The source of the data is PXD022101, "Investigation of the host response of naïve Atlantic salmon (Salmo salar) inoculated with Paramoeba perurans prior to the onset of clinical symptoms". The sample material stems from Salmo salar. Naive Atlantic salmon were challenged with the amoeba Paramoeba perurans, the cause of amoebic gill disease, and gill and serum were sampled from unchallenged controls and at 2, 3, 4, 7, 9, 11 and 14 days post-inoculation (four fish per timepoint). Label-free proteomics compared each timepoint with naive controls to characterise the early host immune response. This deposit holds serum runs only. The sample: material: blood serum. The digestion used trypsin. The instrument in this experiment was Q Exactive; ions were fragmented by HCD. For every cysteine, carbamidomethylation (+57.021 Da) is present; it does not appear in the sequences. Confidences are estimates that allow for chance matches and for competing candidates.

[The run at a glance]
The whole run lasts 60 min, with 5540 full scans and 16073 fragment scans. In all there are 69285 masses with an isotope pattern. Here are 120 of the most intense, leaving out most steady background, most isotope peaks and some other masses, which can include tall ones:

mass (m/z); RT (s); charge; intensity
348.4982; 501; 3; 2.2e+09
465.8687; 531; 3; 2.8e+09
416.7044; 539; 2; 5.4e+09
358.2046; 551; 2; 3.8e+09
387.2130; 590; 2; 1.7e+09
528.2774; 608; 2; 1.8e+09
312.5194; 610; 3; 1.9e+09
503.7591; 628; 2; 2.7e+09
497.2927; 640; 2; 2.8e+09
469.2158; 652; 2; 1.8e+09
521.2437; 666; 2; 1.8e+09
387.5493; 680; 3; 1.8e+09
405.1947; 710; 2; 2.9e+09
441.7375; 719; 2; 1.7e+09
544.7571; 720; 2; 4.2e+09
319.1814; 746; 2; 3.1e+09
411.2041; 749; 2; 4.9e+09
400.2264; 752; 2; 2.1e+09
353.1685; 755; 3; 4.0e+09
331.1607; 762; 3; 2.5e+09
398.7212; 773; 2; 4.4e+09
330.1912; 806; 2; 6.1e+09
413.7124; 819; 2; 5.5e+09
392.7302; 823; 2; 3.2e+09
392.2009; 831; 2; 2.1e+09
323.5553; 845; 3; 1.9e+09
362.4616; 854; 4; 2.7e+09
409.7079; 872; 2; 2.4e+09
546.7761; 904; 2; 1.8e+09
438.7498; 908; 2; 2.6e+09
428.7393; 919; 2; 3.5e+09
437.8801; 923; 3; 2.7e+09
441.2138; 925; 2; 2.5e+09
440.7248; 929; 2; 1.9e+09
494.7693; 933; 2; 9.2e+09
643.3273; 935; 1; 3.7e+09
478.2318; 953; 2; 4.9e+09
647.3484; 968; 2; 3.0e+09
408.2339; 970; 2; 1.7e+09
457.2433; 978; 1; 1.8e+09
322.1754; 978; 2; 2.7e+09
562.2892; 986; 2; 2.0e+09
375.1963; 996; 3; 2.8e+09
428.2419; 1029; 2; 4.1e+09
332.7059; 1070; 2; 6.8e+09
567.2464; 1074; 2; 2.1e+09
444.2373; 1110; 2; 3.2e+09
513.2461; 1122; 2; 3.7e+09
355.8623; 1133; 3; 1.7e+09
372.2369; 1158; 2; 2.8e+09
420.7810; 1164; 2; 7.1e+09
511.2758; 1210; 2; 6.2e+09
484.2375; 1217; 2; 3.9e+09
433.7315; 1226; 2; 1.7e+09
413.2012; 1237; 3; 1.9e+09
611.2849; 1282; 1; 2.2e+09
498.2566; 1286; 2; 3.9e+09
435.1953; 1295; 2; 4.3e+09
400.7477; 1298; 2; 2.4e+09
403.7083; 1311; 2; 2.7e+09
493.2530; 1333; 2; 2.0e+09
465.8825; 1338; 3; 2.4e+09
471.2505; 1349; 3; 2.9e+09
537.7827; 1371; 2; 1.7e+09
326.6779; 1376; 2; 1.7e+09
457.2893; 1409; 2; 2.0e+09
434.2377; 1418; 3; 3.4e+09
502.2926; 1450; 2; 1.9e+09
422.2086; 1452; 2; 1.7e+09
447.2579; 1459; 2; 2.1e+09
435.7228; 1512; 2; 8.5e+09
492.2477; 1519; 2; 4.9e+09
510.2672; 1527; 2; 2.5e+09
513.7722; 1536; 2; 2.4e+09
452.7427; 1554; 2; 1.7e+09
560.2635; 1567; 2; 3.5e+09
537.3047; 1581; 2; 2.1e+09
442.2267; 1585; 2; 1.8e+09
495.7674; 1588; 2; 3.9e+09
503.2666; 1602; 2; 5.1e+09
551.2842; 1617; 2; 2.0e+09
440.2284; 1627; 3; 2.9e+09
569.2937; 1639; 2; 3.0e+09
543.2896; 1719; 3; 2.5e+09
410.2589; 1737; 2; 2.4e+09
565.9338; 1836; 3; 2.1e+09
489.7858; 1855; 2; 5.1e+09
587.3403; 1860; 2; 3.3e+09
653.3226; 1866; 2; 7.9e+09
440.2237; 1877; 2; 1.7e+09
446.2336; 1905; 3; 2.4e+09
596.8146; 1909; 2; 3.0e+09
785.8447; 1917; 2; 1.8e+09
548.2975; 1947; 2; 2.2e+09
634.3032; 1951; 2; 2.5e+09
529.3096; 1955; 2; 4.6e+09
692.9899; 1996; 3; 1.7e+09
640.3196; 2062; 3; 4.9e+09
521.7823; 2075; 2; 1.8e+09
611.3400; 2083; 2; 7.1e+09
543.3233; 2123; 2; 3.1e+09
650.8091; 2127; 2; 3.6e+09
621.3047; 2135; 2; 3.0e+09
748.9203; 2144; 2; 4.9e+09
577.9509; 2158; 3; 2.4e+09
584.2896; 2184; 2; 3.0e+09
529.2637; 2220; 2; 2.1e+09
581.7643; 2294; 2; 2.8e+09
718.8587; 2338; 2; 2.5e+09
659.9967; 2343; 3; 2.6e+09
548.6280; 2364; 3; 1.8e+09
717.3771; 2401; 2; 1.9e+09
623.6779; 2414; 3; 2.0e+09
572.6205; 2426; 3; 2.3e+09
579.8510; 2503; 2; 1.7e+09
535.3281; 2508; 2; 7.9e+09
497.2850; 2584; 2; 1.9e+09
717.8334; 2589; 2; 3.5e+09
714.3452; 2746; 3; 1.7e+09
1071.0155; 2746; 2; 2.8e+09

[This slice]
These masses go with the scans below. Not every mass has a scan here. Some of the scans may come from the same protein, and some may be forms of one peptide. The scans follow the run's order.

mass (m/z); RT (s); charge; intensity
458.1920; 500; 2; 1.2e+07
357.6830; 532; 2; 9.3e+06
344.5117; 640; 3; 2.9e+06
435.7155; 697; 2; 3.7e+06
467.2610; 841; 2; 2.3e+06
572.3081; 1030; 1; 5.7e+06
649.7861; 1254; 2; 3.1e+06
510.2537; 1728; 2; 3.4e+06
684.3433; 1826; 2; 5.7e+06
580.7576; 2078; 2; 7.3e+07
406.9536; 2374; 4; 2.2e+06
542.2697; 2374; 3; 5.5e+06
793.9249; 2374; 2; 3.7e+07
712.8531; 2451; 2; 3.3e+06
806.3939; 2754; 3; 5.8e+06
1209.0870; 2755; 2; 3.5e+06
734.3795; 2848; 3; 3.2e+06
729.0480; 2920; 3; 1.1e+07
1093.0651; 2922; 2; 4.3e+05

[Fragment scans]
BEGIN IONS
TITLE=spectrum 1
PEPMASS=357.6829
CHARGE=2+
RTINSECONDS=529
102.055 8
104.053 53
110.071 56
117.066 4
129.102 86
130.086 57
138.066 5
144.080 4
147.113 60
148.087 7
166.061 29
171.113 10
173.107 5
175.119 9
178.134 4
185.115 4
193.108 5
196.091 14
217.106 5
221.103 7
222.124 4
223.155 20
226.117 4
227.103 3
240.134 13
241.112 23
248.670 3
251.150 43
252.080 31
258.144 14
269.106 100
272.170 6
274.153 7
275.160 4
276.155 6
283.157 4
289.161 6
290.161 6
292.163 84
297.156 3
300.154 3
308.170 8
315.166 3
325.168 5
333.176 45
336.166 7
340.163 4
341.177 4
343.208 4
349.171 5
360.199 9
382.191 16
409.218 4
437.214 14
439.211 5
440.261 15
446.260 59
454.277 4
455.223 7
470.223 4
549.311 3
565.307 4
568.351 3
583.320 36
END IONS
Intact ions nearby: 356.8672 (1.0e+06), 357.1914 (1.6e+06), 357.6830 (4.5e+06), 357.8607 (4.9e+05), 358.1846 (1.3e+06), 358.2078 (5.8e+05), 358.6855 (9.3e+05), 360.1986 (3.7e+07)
Putative peptide: unidentified

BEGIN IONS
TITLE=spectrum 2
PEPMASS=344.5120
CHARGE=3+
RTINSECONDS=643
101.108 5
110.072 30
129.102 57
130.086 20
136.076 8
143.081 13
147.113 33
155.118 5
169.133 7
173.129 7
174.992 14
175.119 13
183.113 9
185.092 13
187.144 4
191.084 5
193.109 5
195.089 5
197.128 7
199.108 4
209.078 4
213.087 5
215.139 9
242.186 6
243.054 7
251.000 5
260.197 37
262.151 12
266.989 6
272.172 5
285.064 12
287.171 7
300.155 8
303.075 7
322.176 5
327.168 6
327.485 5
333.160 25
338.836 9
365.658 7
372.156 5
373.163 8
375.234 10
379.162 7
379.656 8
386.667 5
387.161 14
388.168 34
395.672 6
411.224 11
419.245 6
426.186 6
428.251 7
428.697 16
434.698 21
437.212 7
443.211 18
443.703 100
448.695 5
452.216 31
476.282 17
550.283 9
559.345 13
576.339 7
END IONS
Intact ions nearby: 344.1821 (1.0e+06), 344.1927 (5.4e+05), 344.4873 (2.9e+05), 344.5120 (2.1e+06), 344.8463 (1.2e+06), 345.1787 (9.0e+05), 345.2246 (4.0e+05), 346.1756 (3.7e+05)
Putative peptide: DIDEDAILK [0.75]
Peak labels:
101.108 imm K
129.102 y1-H2O
130.086 y1-NH3
147.113 y1
187.144 y3^2
242.186 y2-H2O
260.197 y2
338.836 parent-NH3^3
559.345 y5

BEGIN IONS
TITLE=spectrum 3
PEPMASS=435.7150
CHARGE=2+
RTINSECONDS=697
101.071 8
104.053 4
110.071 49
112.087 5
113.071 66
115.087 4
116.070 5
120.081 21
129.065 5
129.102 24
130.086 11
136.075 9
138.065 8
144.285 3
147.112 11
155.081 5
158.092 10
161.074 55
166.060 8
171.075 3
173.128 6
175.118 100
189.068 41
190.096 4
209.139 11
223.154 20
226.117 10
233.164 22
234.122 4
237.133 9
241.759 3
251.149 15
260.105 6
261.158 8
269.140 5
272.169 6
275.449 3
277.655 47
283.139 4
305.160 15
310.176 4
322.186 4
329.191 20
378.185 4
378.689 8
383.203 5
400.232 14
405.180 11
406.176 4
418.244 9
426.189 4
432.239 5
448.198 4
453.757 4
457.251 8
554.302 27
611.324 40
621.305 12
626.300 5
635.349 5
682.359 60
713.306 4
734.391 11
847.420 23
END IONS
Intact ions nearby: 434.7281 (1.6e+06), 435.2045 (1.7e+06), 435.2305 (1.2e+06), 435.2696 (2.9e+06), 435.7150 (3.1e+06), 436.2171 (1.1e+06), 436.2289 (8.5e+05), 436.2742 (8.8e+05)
Putative peptide: GMAGPQGPR [0.99]
Source protein: Collagen alpha-1(II) chain isoform X1 (LOC100286410, A0A1S3MCU3)
Peak labels:
101.071 imm Q
104.053 imm M
112.087 imm R-NH3
129.065 internal-AG
155.081 internal-GP
158.092 y1-NH3
161.074 a2
175.118 y1
189.068 b2
226.117 internal-PQ
260.105 b3
269.140 y5-NH3^2
272.169 y2
277.655 y5^2
283.139 internal-GPQ
329.191 y3
457.251 y4
554.302 y5
611.324 y6
682.359 y7

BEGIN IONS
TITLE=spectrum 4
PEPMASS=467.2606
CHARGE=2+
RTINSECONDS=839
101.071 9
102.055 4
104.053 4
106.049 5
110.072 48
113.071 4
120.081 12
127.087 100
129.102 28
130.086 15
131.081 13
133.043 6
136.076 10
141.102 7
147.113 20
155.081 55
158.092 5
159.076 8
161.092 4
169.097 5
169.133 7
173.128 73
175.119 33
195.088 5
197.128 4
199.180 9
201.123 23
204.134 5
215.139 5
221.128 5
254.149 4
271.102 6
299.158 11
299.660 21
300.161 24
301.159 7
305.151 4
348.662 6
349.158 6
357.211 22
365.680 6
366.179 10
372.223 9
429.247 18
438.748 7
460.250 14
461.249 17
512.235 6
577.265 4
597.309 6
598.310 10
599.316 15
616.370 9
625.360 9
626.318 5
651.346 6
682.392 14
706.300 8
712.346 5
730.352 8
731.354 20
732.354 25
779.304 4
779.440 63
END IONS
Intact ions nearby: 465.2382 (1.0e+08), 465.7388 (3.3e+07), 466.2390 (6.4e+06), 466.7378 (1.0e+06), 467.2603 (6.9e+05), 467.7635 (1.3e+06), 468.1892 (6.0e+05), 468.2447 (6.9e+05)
Putative peptide: GPPGPVGPAGK [0.99]
Source protein: Collagen alpha-1(II) chain isoform X1 (LOC100286410, A0A1S3MCU3)
Peak labels:
127.087 a2
129.102 y1-H2O
130.086 y1-NH3
147.113 y1
155.081 b2
204.134 y2
254.149 internal-GPV
372.223 y4
429.247 y5
438.748 y10^2
625.360 y7
682.392 y8
779.440 y9

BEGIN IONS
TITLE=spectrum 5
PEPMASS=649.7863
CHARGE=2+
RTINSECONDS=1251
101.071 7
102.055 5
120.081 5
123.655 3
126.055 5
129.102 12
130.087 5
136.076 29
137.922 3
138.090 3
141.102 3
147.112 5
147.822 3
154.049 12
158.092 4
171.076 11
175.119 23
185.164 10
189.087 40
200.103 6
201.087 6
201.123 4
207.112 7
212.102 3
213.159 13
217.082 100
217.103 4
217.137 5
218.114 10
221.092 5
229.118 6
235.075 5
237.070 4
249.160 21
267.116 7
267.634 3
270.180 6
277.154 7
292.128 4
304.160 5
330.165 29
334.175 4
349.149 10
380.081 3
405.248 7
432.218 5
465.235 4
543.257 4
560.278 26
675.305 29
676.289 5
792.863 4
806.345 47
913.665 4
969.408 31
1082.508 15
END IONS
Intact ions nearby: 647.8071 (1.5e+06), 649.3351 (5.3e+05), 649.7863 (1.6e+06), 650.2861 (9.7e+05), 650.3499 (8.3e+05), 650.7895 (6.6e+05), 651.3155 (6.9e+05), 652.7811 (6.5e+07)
Putative peptide: SELYMDQQER [0.99]
Source protein: Galectin-3-binding protein A (LOC106613533, A0A1S3T456)
Peak labels:
101.071 imm Q
102.055 imm E
136.076 imm Y
158.092 y1-NH3
175.119 y1
189.087 a2
217.082 b2
249.160 internal-LY-CO
277.154 internal-LY
304.160 y2
330.165 b3
432.218 y3
543.257 y4-NH3
560.278 y4
675.305 y5
806.345 y6
969.408 y7

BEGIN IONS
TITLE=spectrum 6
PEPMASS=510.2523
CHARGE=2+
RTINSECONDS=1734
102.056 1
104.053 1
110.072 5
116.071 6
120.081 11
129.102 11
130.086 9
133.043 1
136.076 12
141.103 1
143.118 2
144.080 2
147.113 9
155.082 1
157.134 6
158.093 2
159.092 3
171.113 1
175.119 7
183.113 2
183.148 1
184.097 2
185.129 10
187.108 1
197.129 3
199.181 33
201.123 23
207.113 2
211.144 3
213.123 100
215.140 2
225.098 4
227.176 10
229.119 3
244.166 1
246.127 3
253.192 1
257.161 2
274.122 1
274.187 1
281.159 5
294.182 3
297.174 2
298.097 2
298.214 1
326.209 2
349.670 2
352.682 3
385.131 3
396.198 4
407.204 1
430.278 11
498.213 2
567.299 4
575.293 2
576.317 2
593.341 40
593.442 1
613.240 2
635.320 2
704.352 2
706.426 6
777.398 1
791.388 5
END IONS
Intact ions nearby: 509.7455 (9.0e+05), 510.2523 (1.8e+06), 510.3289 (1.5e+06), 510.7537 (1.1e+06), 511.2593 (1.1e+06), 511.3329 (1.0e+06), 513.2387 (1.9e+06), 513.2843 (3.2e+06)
Putative peptide: DLSHCLFK [0.98]
Source protein: Galectin-3-binding protein A (LOC106613533, A0A1S3T456)
Peak labels:
110.072 imm H
120.081 imm F
129.102 y1-H2O
130.086 y1-NH3
133.043 imm C(cam)
147.113 y1
201.123 a2
229.119 b2
294.182 y2
352.682 y5^2
385.131 internal-SHC
396.198 y6^2
498.213 internal-LSHC
567.299 y4
613.240 b5
704.352 y5
791.388 y6

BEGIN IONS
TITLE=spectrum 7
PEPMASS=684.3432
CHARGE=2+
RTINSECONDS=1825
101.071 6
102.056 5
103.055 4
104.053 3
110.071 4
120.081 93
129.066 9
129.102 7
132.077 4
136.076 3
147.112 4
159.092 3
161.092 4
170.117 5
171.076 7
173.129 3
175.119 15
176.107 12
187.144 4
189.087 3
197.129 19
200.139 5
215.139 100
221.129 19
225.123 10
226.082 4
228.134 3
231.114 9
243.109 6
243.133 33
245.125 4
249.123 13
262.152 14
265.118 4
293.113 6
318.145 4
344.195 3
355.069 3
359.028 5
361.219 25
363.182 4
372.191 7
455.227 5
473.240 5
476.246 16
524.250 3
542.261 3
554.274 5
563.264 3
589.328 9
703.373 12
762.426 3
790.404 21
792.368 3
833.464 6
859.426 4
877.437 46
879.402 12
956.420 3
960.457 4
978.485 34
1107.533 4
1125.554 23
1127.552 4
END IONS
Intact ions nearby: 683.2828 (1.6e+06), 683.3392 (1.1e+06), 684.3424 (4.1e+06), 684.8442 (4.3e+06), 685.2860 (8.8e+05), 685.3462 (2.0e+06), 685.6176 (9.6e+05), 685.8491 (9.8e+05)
Putative peptide: EIFTSSNIDVSR [0.99]
Source protein: Apolipoprotein D (apoda.1, A0A1S3QZH9)
Peak labels:
102.056 a1
120.081 imm F
161.092 internal-TS-CO
171.076 internal-TS-H2O
175.119 y1
189.087 internal-TS
200.139 internal-NI-CO
215.139 a2
221.129 internal-FT-CO
225.123 b2-H2O
228.134 internal-NI
231.114 internal-FT-H2O
243.133 b2
245.125 y2-NH3
249.123 internal-FT
262.152 y2
344.195 y3-NH3
361.219 y3
372.191 b3-H2O
473.240 b4-H2O
476.246 y4
554.274 y10-H2O^2
589.328 y5
703.373 y6
790.404 y7
859.426 y8-H2O
877.437 y8
978.485 y9
1107.533 y10-H2O
1125.554 y10

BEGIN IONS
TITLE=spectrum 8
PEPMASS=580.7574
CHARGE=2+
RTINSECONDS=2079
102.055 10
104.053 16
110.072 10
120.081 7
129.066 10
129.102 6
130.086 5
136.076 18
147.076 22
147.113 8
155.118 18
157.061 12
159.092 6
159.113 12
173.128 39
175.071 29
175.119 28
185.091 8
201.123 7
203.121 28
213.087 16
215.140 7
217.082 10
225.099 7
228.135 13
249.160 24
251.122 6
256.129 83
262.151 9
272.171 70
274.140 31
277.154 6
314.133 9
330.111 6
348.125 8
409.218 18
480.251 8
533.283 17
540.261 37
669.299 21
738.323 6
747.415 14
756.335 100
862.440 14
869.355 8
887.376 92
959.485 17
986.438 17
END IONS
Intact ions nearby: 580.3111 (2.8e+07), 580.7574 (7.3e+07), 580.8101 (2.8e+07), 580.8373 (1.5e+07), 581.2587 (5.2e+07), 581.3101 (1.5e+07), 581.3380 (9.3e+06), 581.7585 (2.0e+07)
Putative peptide: SSVMSEMFSR [0.99]
Source protein: Haptoglobin-like (LOC106598822, A0A1S3R0A6)
Peak labels:
102.055 imm E
104.053 imm M
120.081 imm F
147.076 a2
157.061 b2-H2O
175.071 b2
175.119 y1
217.082 internal-SE
256.129 b3-H2O
262.151 y2
274.140 b3
330.111 internal-MSE-H2O
348.125 internal-MSE
409.218 y3
540.261 y4
669.299 y5
738.323 y6-H2O
756.335 y6
869.355 y7-H2O
887.376 y7
986.438 y8

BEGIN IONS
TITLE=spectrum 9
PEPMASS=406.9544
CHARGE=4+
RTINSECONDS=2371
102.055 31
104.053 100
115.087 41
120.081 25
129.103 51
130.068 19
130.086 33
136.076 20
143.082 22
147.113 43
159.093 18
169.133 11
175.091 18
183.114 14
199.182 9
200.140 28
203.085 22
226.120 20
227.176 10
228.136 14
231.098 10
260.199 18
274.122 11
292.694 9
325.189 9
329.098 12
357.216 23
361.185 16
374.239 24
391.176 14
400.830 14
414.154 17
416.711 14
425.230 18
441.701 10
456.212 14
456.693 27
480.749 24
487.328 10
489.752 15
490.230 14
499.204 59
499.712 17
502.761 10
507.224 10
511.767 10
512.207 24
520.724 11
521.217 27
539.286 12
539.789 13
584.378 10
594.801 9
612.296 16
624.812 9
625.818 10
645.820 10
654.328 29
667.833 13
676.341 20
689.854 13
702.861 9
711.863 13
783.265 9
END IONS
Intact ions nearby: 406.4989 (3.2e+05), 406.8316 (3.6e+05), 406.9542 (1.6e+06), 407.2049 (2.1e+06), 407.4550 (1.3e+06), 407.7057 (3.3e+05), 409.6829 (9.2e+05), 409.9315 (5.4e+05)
Putative peptide: MAATEVEGITPLNLK with a calcium ion in place of two protons (+37.947 Da) (unlocalised) [0.90]
Source protein: C3/C5 convertase (LOC106563698, A0A1S3L2E5)
Peak labels:
102.055 imm E
104.053 imm M
129.103 y1-H2O
130.086 y1-NH3
147.113 y1
175.091 a2
203.085 b2
260.199 y2
274.122 b3
292.694 y5^2
325.189 internal-PLN
357.216 y3-NH3
374.239 y3
487.328 y4
502.761 y9-H2O^2
511.767 y9^2
584.378 y5
625.818 y11^2
667.833 y12-NH3^2
676.341 y12^2
702.861 y13-H2O^2
711.863 y13^2

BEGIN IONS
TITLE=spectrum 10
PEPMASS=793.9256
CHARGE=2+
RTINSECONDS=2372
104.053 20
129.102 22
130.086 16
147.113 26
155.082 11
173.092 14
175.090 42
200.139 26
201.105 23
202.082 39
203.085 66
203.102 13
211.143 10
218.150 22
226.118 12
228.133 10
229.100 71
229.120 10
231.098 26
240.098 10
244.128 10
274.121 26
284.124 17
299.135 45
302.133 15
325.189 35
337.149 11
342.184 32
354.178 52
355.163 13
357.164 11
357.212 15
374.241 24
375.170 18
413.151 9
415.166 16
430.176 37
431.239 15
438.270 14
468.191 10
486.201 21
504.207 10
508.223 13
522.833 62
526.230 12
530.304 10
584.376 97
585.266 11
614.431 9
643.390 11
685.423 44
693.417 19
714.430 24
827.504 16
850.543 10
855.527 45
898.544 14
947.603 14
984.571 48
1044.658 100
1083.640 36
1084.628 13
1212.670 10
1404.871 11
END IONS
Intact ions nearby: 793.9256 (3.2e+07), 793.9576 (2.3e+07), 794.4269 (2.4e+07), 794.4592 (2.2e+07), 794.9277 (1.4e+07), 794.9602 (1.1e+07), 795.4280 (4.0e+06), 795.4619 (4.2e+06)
Against scan 9, this peptide measures about 37.95 Da lighter. The peaks in common include that scan's b2, b3, y1, y3 and y5.
Putative peptide: MAATEVEGITPLNLK [0.99]
Source protein: C3/C5 convertase (LOC106563698, A0A1S3L2E5)
Peak labels:
104.053 imm M
129.102 y1-H2O
130.086 y1-NH3
147.113 y1
175.090 a2
203.085 b2
226.118 internal-AAT-H2O
244.128 internal-AAT
274.121 b3
284.124 internal-ATE-H2O
302.133 internal-ATE
325.189 internal-PLN
357.164 b4-H2O
357.212 y3-NH3
374.241 y3
375.170 b4
438.270 internal-PLNL
486.201 b5-H2O
504.207 b5
584.376 y5
585.266 b6-H2O
685.423 y6
855.527 y8
984.571 y9
1083.640 y10
1212.670 y11
Apparently also in the isolation window: SNPMLPPHVVLAIAK, charge 2, m/z 793.96; its peaks: b2 202.082, y2 218.150, b3 299.135, b4 430.176, y9 947.603, y10 1044.658

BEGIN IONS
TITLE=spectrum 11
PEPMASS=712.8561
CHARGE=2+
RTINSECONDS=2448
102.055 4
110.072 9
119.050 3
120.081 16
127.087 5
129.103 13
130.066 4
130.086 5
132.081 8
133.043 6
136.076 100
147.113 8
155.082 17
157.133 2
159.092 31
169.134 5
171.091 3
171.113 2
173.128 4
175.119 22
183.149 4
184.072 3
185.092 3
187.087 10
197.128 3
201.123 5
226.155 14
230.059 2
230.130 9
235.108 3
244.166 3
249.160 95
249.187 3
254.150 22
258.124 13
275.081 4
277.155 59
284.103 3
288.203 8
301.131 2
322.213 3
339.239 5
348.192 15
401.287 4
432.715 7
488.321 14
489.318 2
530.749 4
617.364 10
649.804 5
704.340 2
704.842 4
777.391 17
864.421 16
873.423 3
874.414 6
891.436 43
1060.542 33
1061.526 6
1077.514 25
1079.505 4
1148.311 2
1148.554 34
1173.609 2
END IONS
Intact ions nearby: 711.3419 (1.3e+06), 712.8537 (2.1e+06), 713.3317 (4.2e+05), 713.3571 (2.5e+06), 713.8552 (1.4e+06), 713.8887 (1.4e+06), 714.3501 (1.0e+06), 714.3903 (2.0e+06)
Putative peptide: YLAWNCESLIR [0.99]
Source protein: Galectin-3-binding protein A (LOC106613533, A0A1S3T456)
Peak labels:
102.055 imm E
133.043 imm C(cam)
136.076 imm Y
159.092 imm W
173.128 internal-SL-CO
175.119 y1
201.123 internal-SL
230.130 internal-AW-CO
249.160 a2
258.124 internal-AW
275.081 internal-NC
277.155 b2
288.203 y2
301.131 internal-WN
348.192 b3
401.287 y3
488.321 y4
530.749 y8-NH3^2
617.364 y5
704.340 parent-NH3^2
704.842 parent-NH3^2 iso1
777.391 y6
873.423 y7-H2O
874.414 y7-NH3
891.436 y7
1077.514 y8
1148.554 y9

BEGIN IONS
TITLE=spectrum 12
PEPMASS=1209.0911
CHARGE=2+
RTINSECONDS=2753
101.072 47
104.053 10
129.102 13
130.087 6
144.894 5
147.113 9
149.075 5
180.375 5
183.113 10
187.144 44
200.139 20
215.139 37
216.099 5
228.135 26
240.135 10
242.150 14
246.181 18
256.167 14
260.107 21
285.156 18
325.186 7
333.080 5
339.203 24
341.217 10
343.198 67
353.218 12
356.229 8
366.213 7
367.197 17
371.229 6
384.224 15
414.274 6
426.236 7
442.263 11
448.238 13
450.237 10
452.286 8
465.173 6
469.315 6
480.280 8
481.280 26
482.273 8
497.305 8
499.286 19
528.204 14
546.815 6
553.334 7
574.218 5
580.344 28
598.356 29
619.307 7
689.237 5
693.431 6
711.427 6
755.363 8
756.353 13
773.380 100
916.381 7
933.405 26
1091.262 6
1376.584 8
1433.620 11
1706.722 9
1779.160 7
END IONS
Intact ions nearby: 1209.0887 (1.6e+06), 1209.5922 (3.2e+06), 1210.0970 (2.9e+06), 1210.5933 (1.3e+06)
Putative peptide: TIQVGVISWGTNDLCPGGNSDVK [0.99]
Source protein: C3/C5 convertase (LOC106563698, A0A1S3L2E5)
Peak labels:
101.072 imm Q
129.102 y1-H2O
130.087 y1-NH3
147.113 y1
187.144 a2
200.139 internal-QV-CO
215.139 b2
216.099 internal-TN
228.135 internal-QV
242.150 internal-IQ
246.181 y2
256.167 internal-VGV
285.156 internal-QVG
325.186 b3-H2O
341.217 internal-IQV
343.198 b3
384.224 internal-QVGV
414.274 a4
442.263 b4
448.238 y4
481.280 b5-H2O
499.286 b5
528.204 internal-PGGNSD
580.344 b6-H2O
598.356 b6
619.307 y6
693.431 b7-H2O
711.427 b7
755.363 y8-H2O
756.353 y8-NH3
773.380 y8
916.381 y9-NH3
933.405 y9
1433.620 y14
1706.722 y16

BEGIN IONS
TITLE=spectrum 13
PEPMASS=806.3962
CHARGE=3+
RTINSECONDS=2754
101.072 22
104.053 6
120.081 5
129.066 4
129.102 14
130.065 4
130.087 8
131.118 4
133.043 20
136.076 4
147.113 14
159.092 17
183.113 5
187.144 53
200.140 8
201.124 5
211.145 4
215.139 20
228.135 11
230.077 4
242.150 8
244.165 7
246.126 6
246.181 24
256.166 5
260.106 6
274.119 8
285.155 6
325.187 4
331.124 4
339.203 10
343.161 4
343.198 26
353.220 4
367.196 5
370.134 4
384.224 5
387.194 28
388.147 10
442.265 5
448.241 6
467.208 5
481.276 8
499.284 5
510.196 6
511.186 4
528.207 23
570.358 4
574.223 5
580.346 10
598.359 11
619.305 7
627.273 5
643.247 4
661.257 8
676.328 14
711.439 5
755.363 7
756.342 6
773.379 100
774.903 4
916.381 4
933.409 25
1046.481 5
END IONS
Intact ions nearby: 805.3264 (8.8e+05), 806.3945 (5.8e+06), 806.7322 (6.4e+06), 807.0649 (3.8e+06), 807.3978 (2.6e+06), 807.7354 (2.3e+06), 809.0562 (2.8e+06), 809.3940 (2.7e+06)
The same neutral mass as scan 12, at another charge and at about the same time. The peaks in common include scan 12's b6, b7, y1, y2, y4, y6, y8 and y9.
Putative peptide: TIQVGVISWGTNDLCPGGNSDVK [0.99]
Source protein: C3/C5 convertase (LOC106563698, A0A1S3L2E5)
Peak labels:
101.072 imm Q
129.102 y1-H2O
130.087 y1-NH3
133.043 imm C(cam)
147.113 y1
159.092 imm W
183.113 internal-IS-H2O
187.144 a2
200.140 internal-QV-CO
201.124 internal-IS
215.139 b2
228.135 internal-QV
230.077 internal-ND
242.150 internal-IQ
246.126 internal-SW-CO
246.181 y2
256.166 internal-VGV
274.119 internal-SW
285.155 internal-QVG
325.187 b3-H2O
331.124 internal-TND
343.161 internal-NDL
343.198 b3
384.224 internal-QVGV
387.194 y8^2
388.147 internal-GTND
442.265 b4
448.241 y4
467.208 y9^2
481.276 b5-H2O
499.284 b5
528.207 internal-PGGNSD
570.358 a6
580.346 b6-H2O
598.359 b6
619.305 y6
676.328 y7
711.439 b7
755.363 y8-H2O
773.379 y8
916.381 y9-NH3
933.409 y9

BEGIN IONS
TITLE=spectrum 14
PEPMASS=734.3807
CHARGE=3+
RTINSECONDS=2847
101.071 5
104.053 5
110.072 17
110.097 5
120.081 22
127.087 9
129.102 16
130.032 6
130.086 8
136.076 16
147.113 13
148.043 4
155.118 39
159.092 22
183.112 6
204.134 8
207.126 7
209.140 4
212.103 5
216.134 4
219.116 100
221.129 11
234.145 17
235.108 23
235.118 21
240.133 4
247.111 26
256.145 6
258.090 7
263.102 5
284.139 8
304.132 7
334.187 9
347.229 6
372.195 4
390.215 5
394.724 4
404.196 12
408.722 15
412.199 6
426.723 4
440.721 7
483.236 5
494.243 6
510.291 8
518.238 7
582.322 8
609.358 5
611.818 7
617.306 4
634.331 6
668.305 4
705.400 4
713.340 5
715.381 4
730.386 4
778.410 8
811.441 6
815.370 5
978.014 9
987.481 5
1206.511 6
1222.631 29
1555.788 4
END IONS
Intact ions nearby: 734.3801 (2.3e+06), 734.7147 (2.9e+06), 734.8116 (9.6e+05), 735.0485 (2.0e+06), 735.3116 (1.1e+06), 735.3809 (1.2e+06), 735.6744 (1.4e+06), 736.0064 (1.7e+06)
Putative peptide: M[+15.9949]VGGTLAPHVPWQAMVYLSK [0.99]
Source protein: Haptoglobin-like (LOC106598822, A0A1S3R0A6)
Peak labels:
101.071 imm Q
104.053 imm M
110.072 imm H
129.102 y1-H2O
130.086 y1-NH3
136.076 imm Y
147.113 y1
159.092 imm W
183.112 b2-CH4SO
207.126 internal-PH-CO
216.134 y2-H2O
219.116 a2
234.145 y2
235.118 internal-PH
240.133 b3-CH4SO
247.111 b2
256.145 internal-PW-CO
284.139 internal-PW
304.132 b3
334.187 internal-PHV
347.229 y3
412.199 internal-PWQ
440.721 b9^2
483.236 internal-PWQA
510.291 y4
582.322 b7-CH4SO
609.358 y5
611.818 y10^2
713.340 internal-PWQAMV
778.410 y13^2
811.441 y7
978.014 y18^2
1222.631 y10
Apparently also in the isolation window: TFWLTYTGQDPCLVNPCK, charge 3, m/z 734.01; its peaks: y3 404.196, y4 518.238, y5 617.306, y8 987.481

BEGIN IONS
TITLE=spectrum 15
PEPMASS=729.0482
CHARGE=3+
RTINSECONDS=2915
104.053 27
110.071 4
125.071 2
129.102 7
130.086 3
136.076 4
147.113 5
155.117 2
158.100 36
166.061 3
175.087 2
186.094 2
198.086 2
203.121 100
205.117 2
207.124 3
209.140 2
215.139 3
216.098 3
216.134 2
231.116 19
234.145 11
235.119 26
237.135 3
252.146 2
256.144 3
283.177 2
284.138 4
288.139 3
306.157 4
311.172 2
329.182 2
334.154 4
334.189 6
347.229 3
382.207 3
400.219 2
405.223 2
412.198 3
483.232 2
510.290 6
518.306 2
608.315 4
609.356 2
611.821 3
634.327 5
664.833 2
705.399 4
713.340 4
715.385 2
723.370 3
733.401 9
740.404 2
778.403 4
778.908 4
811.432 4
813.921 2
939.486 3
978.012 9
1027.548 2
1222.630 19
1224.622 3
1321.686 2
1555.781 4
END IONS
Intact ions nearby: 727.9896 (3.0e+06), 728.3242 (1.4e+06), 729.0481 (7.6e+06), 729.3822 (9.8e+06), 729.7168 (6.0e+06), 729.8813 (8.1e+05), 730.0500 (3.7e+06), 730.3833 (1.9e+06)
Relative to scan 14, the neutral mass is about 16.00 Da lighter. Recurring here: that scan's y3, y4, y5, y7, y10, y10^2, y13^2 and y18^2. Moved by the same mass: that scan's b2 to 231.116, b3 to 288.139.
Putative peptide: MVGGTLAPHVPWQAMVYLSK [0.99]
Source protein: Haptoglobin-like (LOC106598822, A0A1S3R0A6)
Peak labels:
104.053 imm M
110.071 imm H
129.102 y1-H2O
130.086 y1-NH3
136.076 imm Y
147.113 y1
198.086 internal-GGT-H2O
203.121 a2
207.124 internal-PH-CO
209.140 internal-HV-CO
215.139 internal-TL
216.098 internal-GGT
216.134 y2-H2O
231.116 b2
234.145 y2
235.119 internal-PH
237.135 internal-HV
256.144 internal-PW-CO
284.138 internal-PW
288.139 b3
306.157 internal-APH
329.182 internal-GGTL
334.189 internal-PHV
347.229 y3
405.223 internal-APHV
412.198 internal-PWQ
483.232 internal-PWQA
510.290 y4
609.356 y5
611.821 y10^2
713.340 internal-PWQAMV
723.370 b14^2
740.404 y6
778.403 y13^2
778.908 y13^2 iso1
811.432 y7
813.921 y14^2
939.486 y8
978.012 y18^2
1027.548 y19^2
1222.630 y10
1321.686 y11
1555.781 y13

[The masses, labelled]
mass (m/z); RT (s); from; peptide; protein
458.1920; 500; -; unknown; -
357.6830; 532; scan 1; unknown; -
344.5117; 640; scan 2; DIDEDAILK (uncertain); -
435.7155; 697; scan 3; GMAGPQGPR; Collagen alpha-1(II) chain isoform X1 (A0A1S3MCU3)
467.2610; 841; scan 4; GPPGPVGPAGK; Collagen alpha-1(II) chain isoform X1 (A0A1S3MCU3)
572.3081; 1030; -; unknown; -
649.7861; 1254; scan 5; SELYMDQQER; Galectin-3-binding protein A (A0A1S3T456)
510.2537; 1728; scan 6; DLSHCLFK; Galectin-3-binding protein A (A0A1S3T456)
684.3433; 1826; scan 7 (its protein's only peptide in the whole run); EIFTSSNIDVSR; apoda.1 (rests on one peptide)
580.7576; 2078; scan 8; SSVMSEMFSR; Haptoglobin-like (A0A1S3R0A6)
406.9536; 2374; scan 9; MAATEVEGITPLNLK plus a calcium ion in place of two protons (+37.947 Da), site not determined; C3/C5 convertase (A0A1S3L2E5)
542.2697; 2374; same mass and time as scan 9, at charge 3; MAATEVEGITPLNLK and a calcium ion in place of two protons (+37.947 Da), position not fixed by the fragments; C3/C5 convertase (A0A1S3L2E5)
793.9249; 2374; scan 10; MAATEVEGITPLNLK; C3/C5 convertase (A0A1S3L2E5)
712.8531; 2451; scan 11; YLAWNCESLIR; Galectin-3-binding protein A (A0A1S3T456)
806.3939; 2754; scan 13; TIQVGVISWGTNDLCPGGNSDVK; C3/C5 convertase (A0A1S3L2E5)
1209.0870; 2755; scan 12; TIQVGVISWGTNDLCPGGNSDVK; C3/C5 convertase (A0A1S3L2E5)
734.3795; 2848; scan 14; M[+15.9949]VGGTLAPHVPWQAMVYLSK; Haptoglobin-like (A0A1S3R0A6)
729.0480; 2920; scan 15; MVGGTLAPHVPWQAMVYLSK; Haptoglobin-like (A0A1S3R0A6)
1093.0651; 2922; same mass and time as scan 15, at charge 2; MVGGTLAPHVPWQAMVYLSK; Haptoglobin-like (A0A1S3R0A6)

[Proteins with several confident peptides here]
- Scans 3 and 4: 2 peptides of Collagen alpha-1(II) chain isoform X1 (LOC100286410, A0A1S3MCU3). These scans cover residues 1111-1119 and 1168-1178 of its 1489 residues.
- Scans 5, 6 and 11: 3 peptides of Galectin-3-binding protein A (LOC106613533, A0A1S3T456). These scans cover residues 102-109, 292-302 and 375-384 of its 584 residues.
- Scans 8, 14 and 15: 2 peptides of Haptoglobin-like (LOC106598822, A0A1S3R0A6). These scans cover residues 46-65 and 305-314 of its 316 residues.
- Scans 9, 10, 12 and 13: 2 peptides of C3/C5 convertase (LOC106563698, A0A1S3L2E5). These scans cover residues 658-672 and 711-733 of its 773 residues.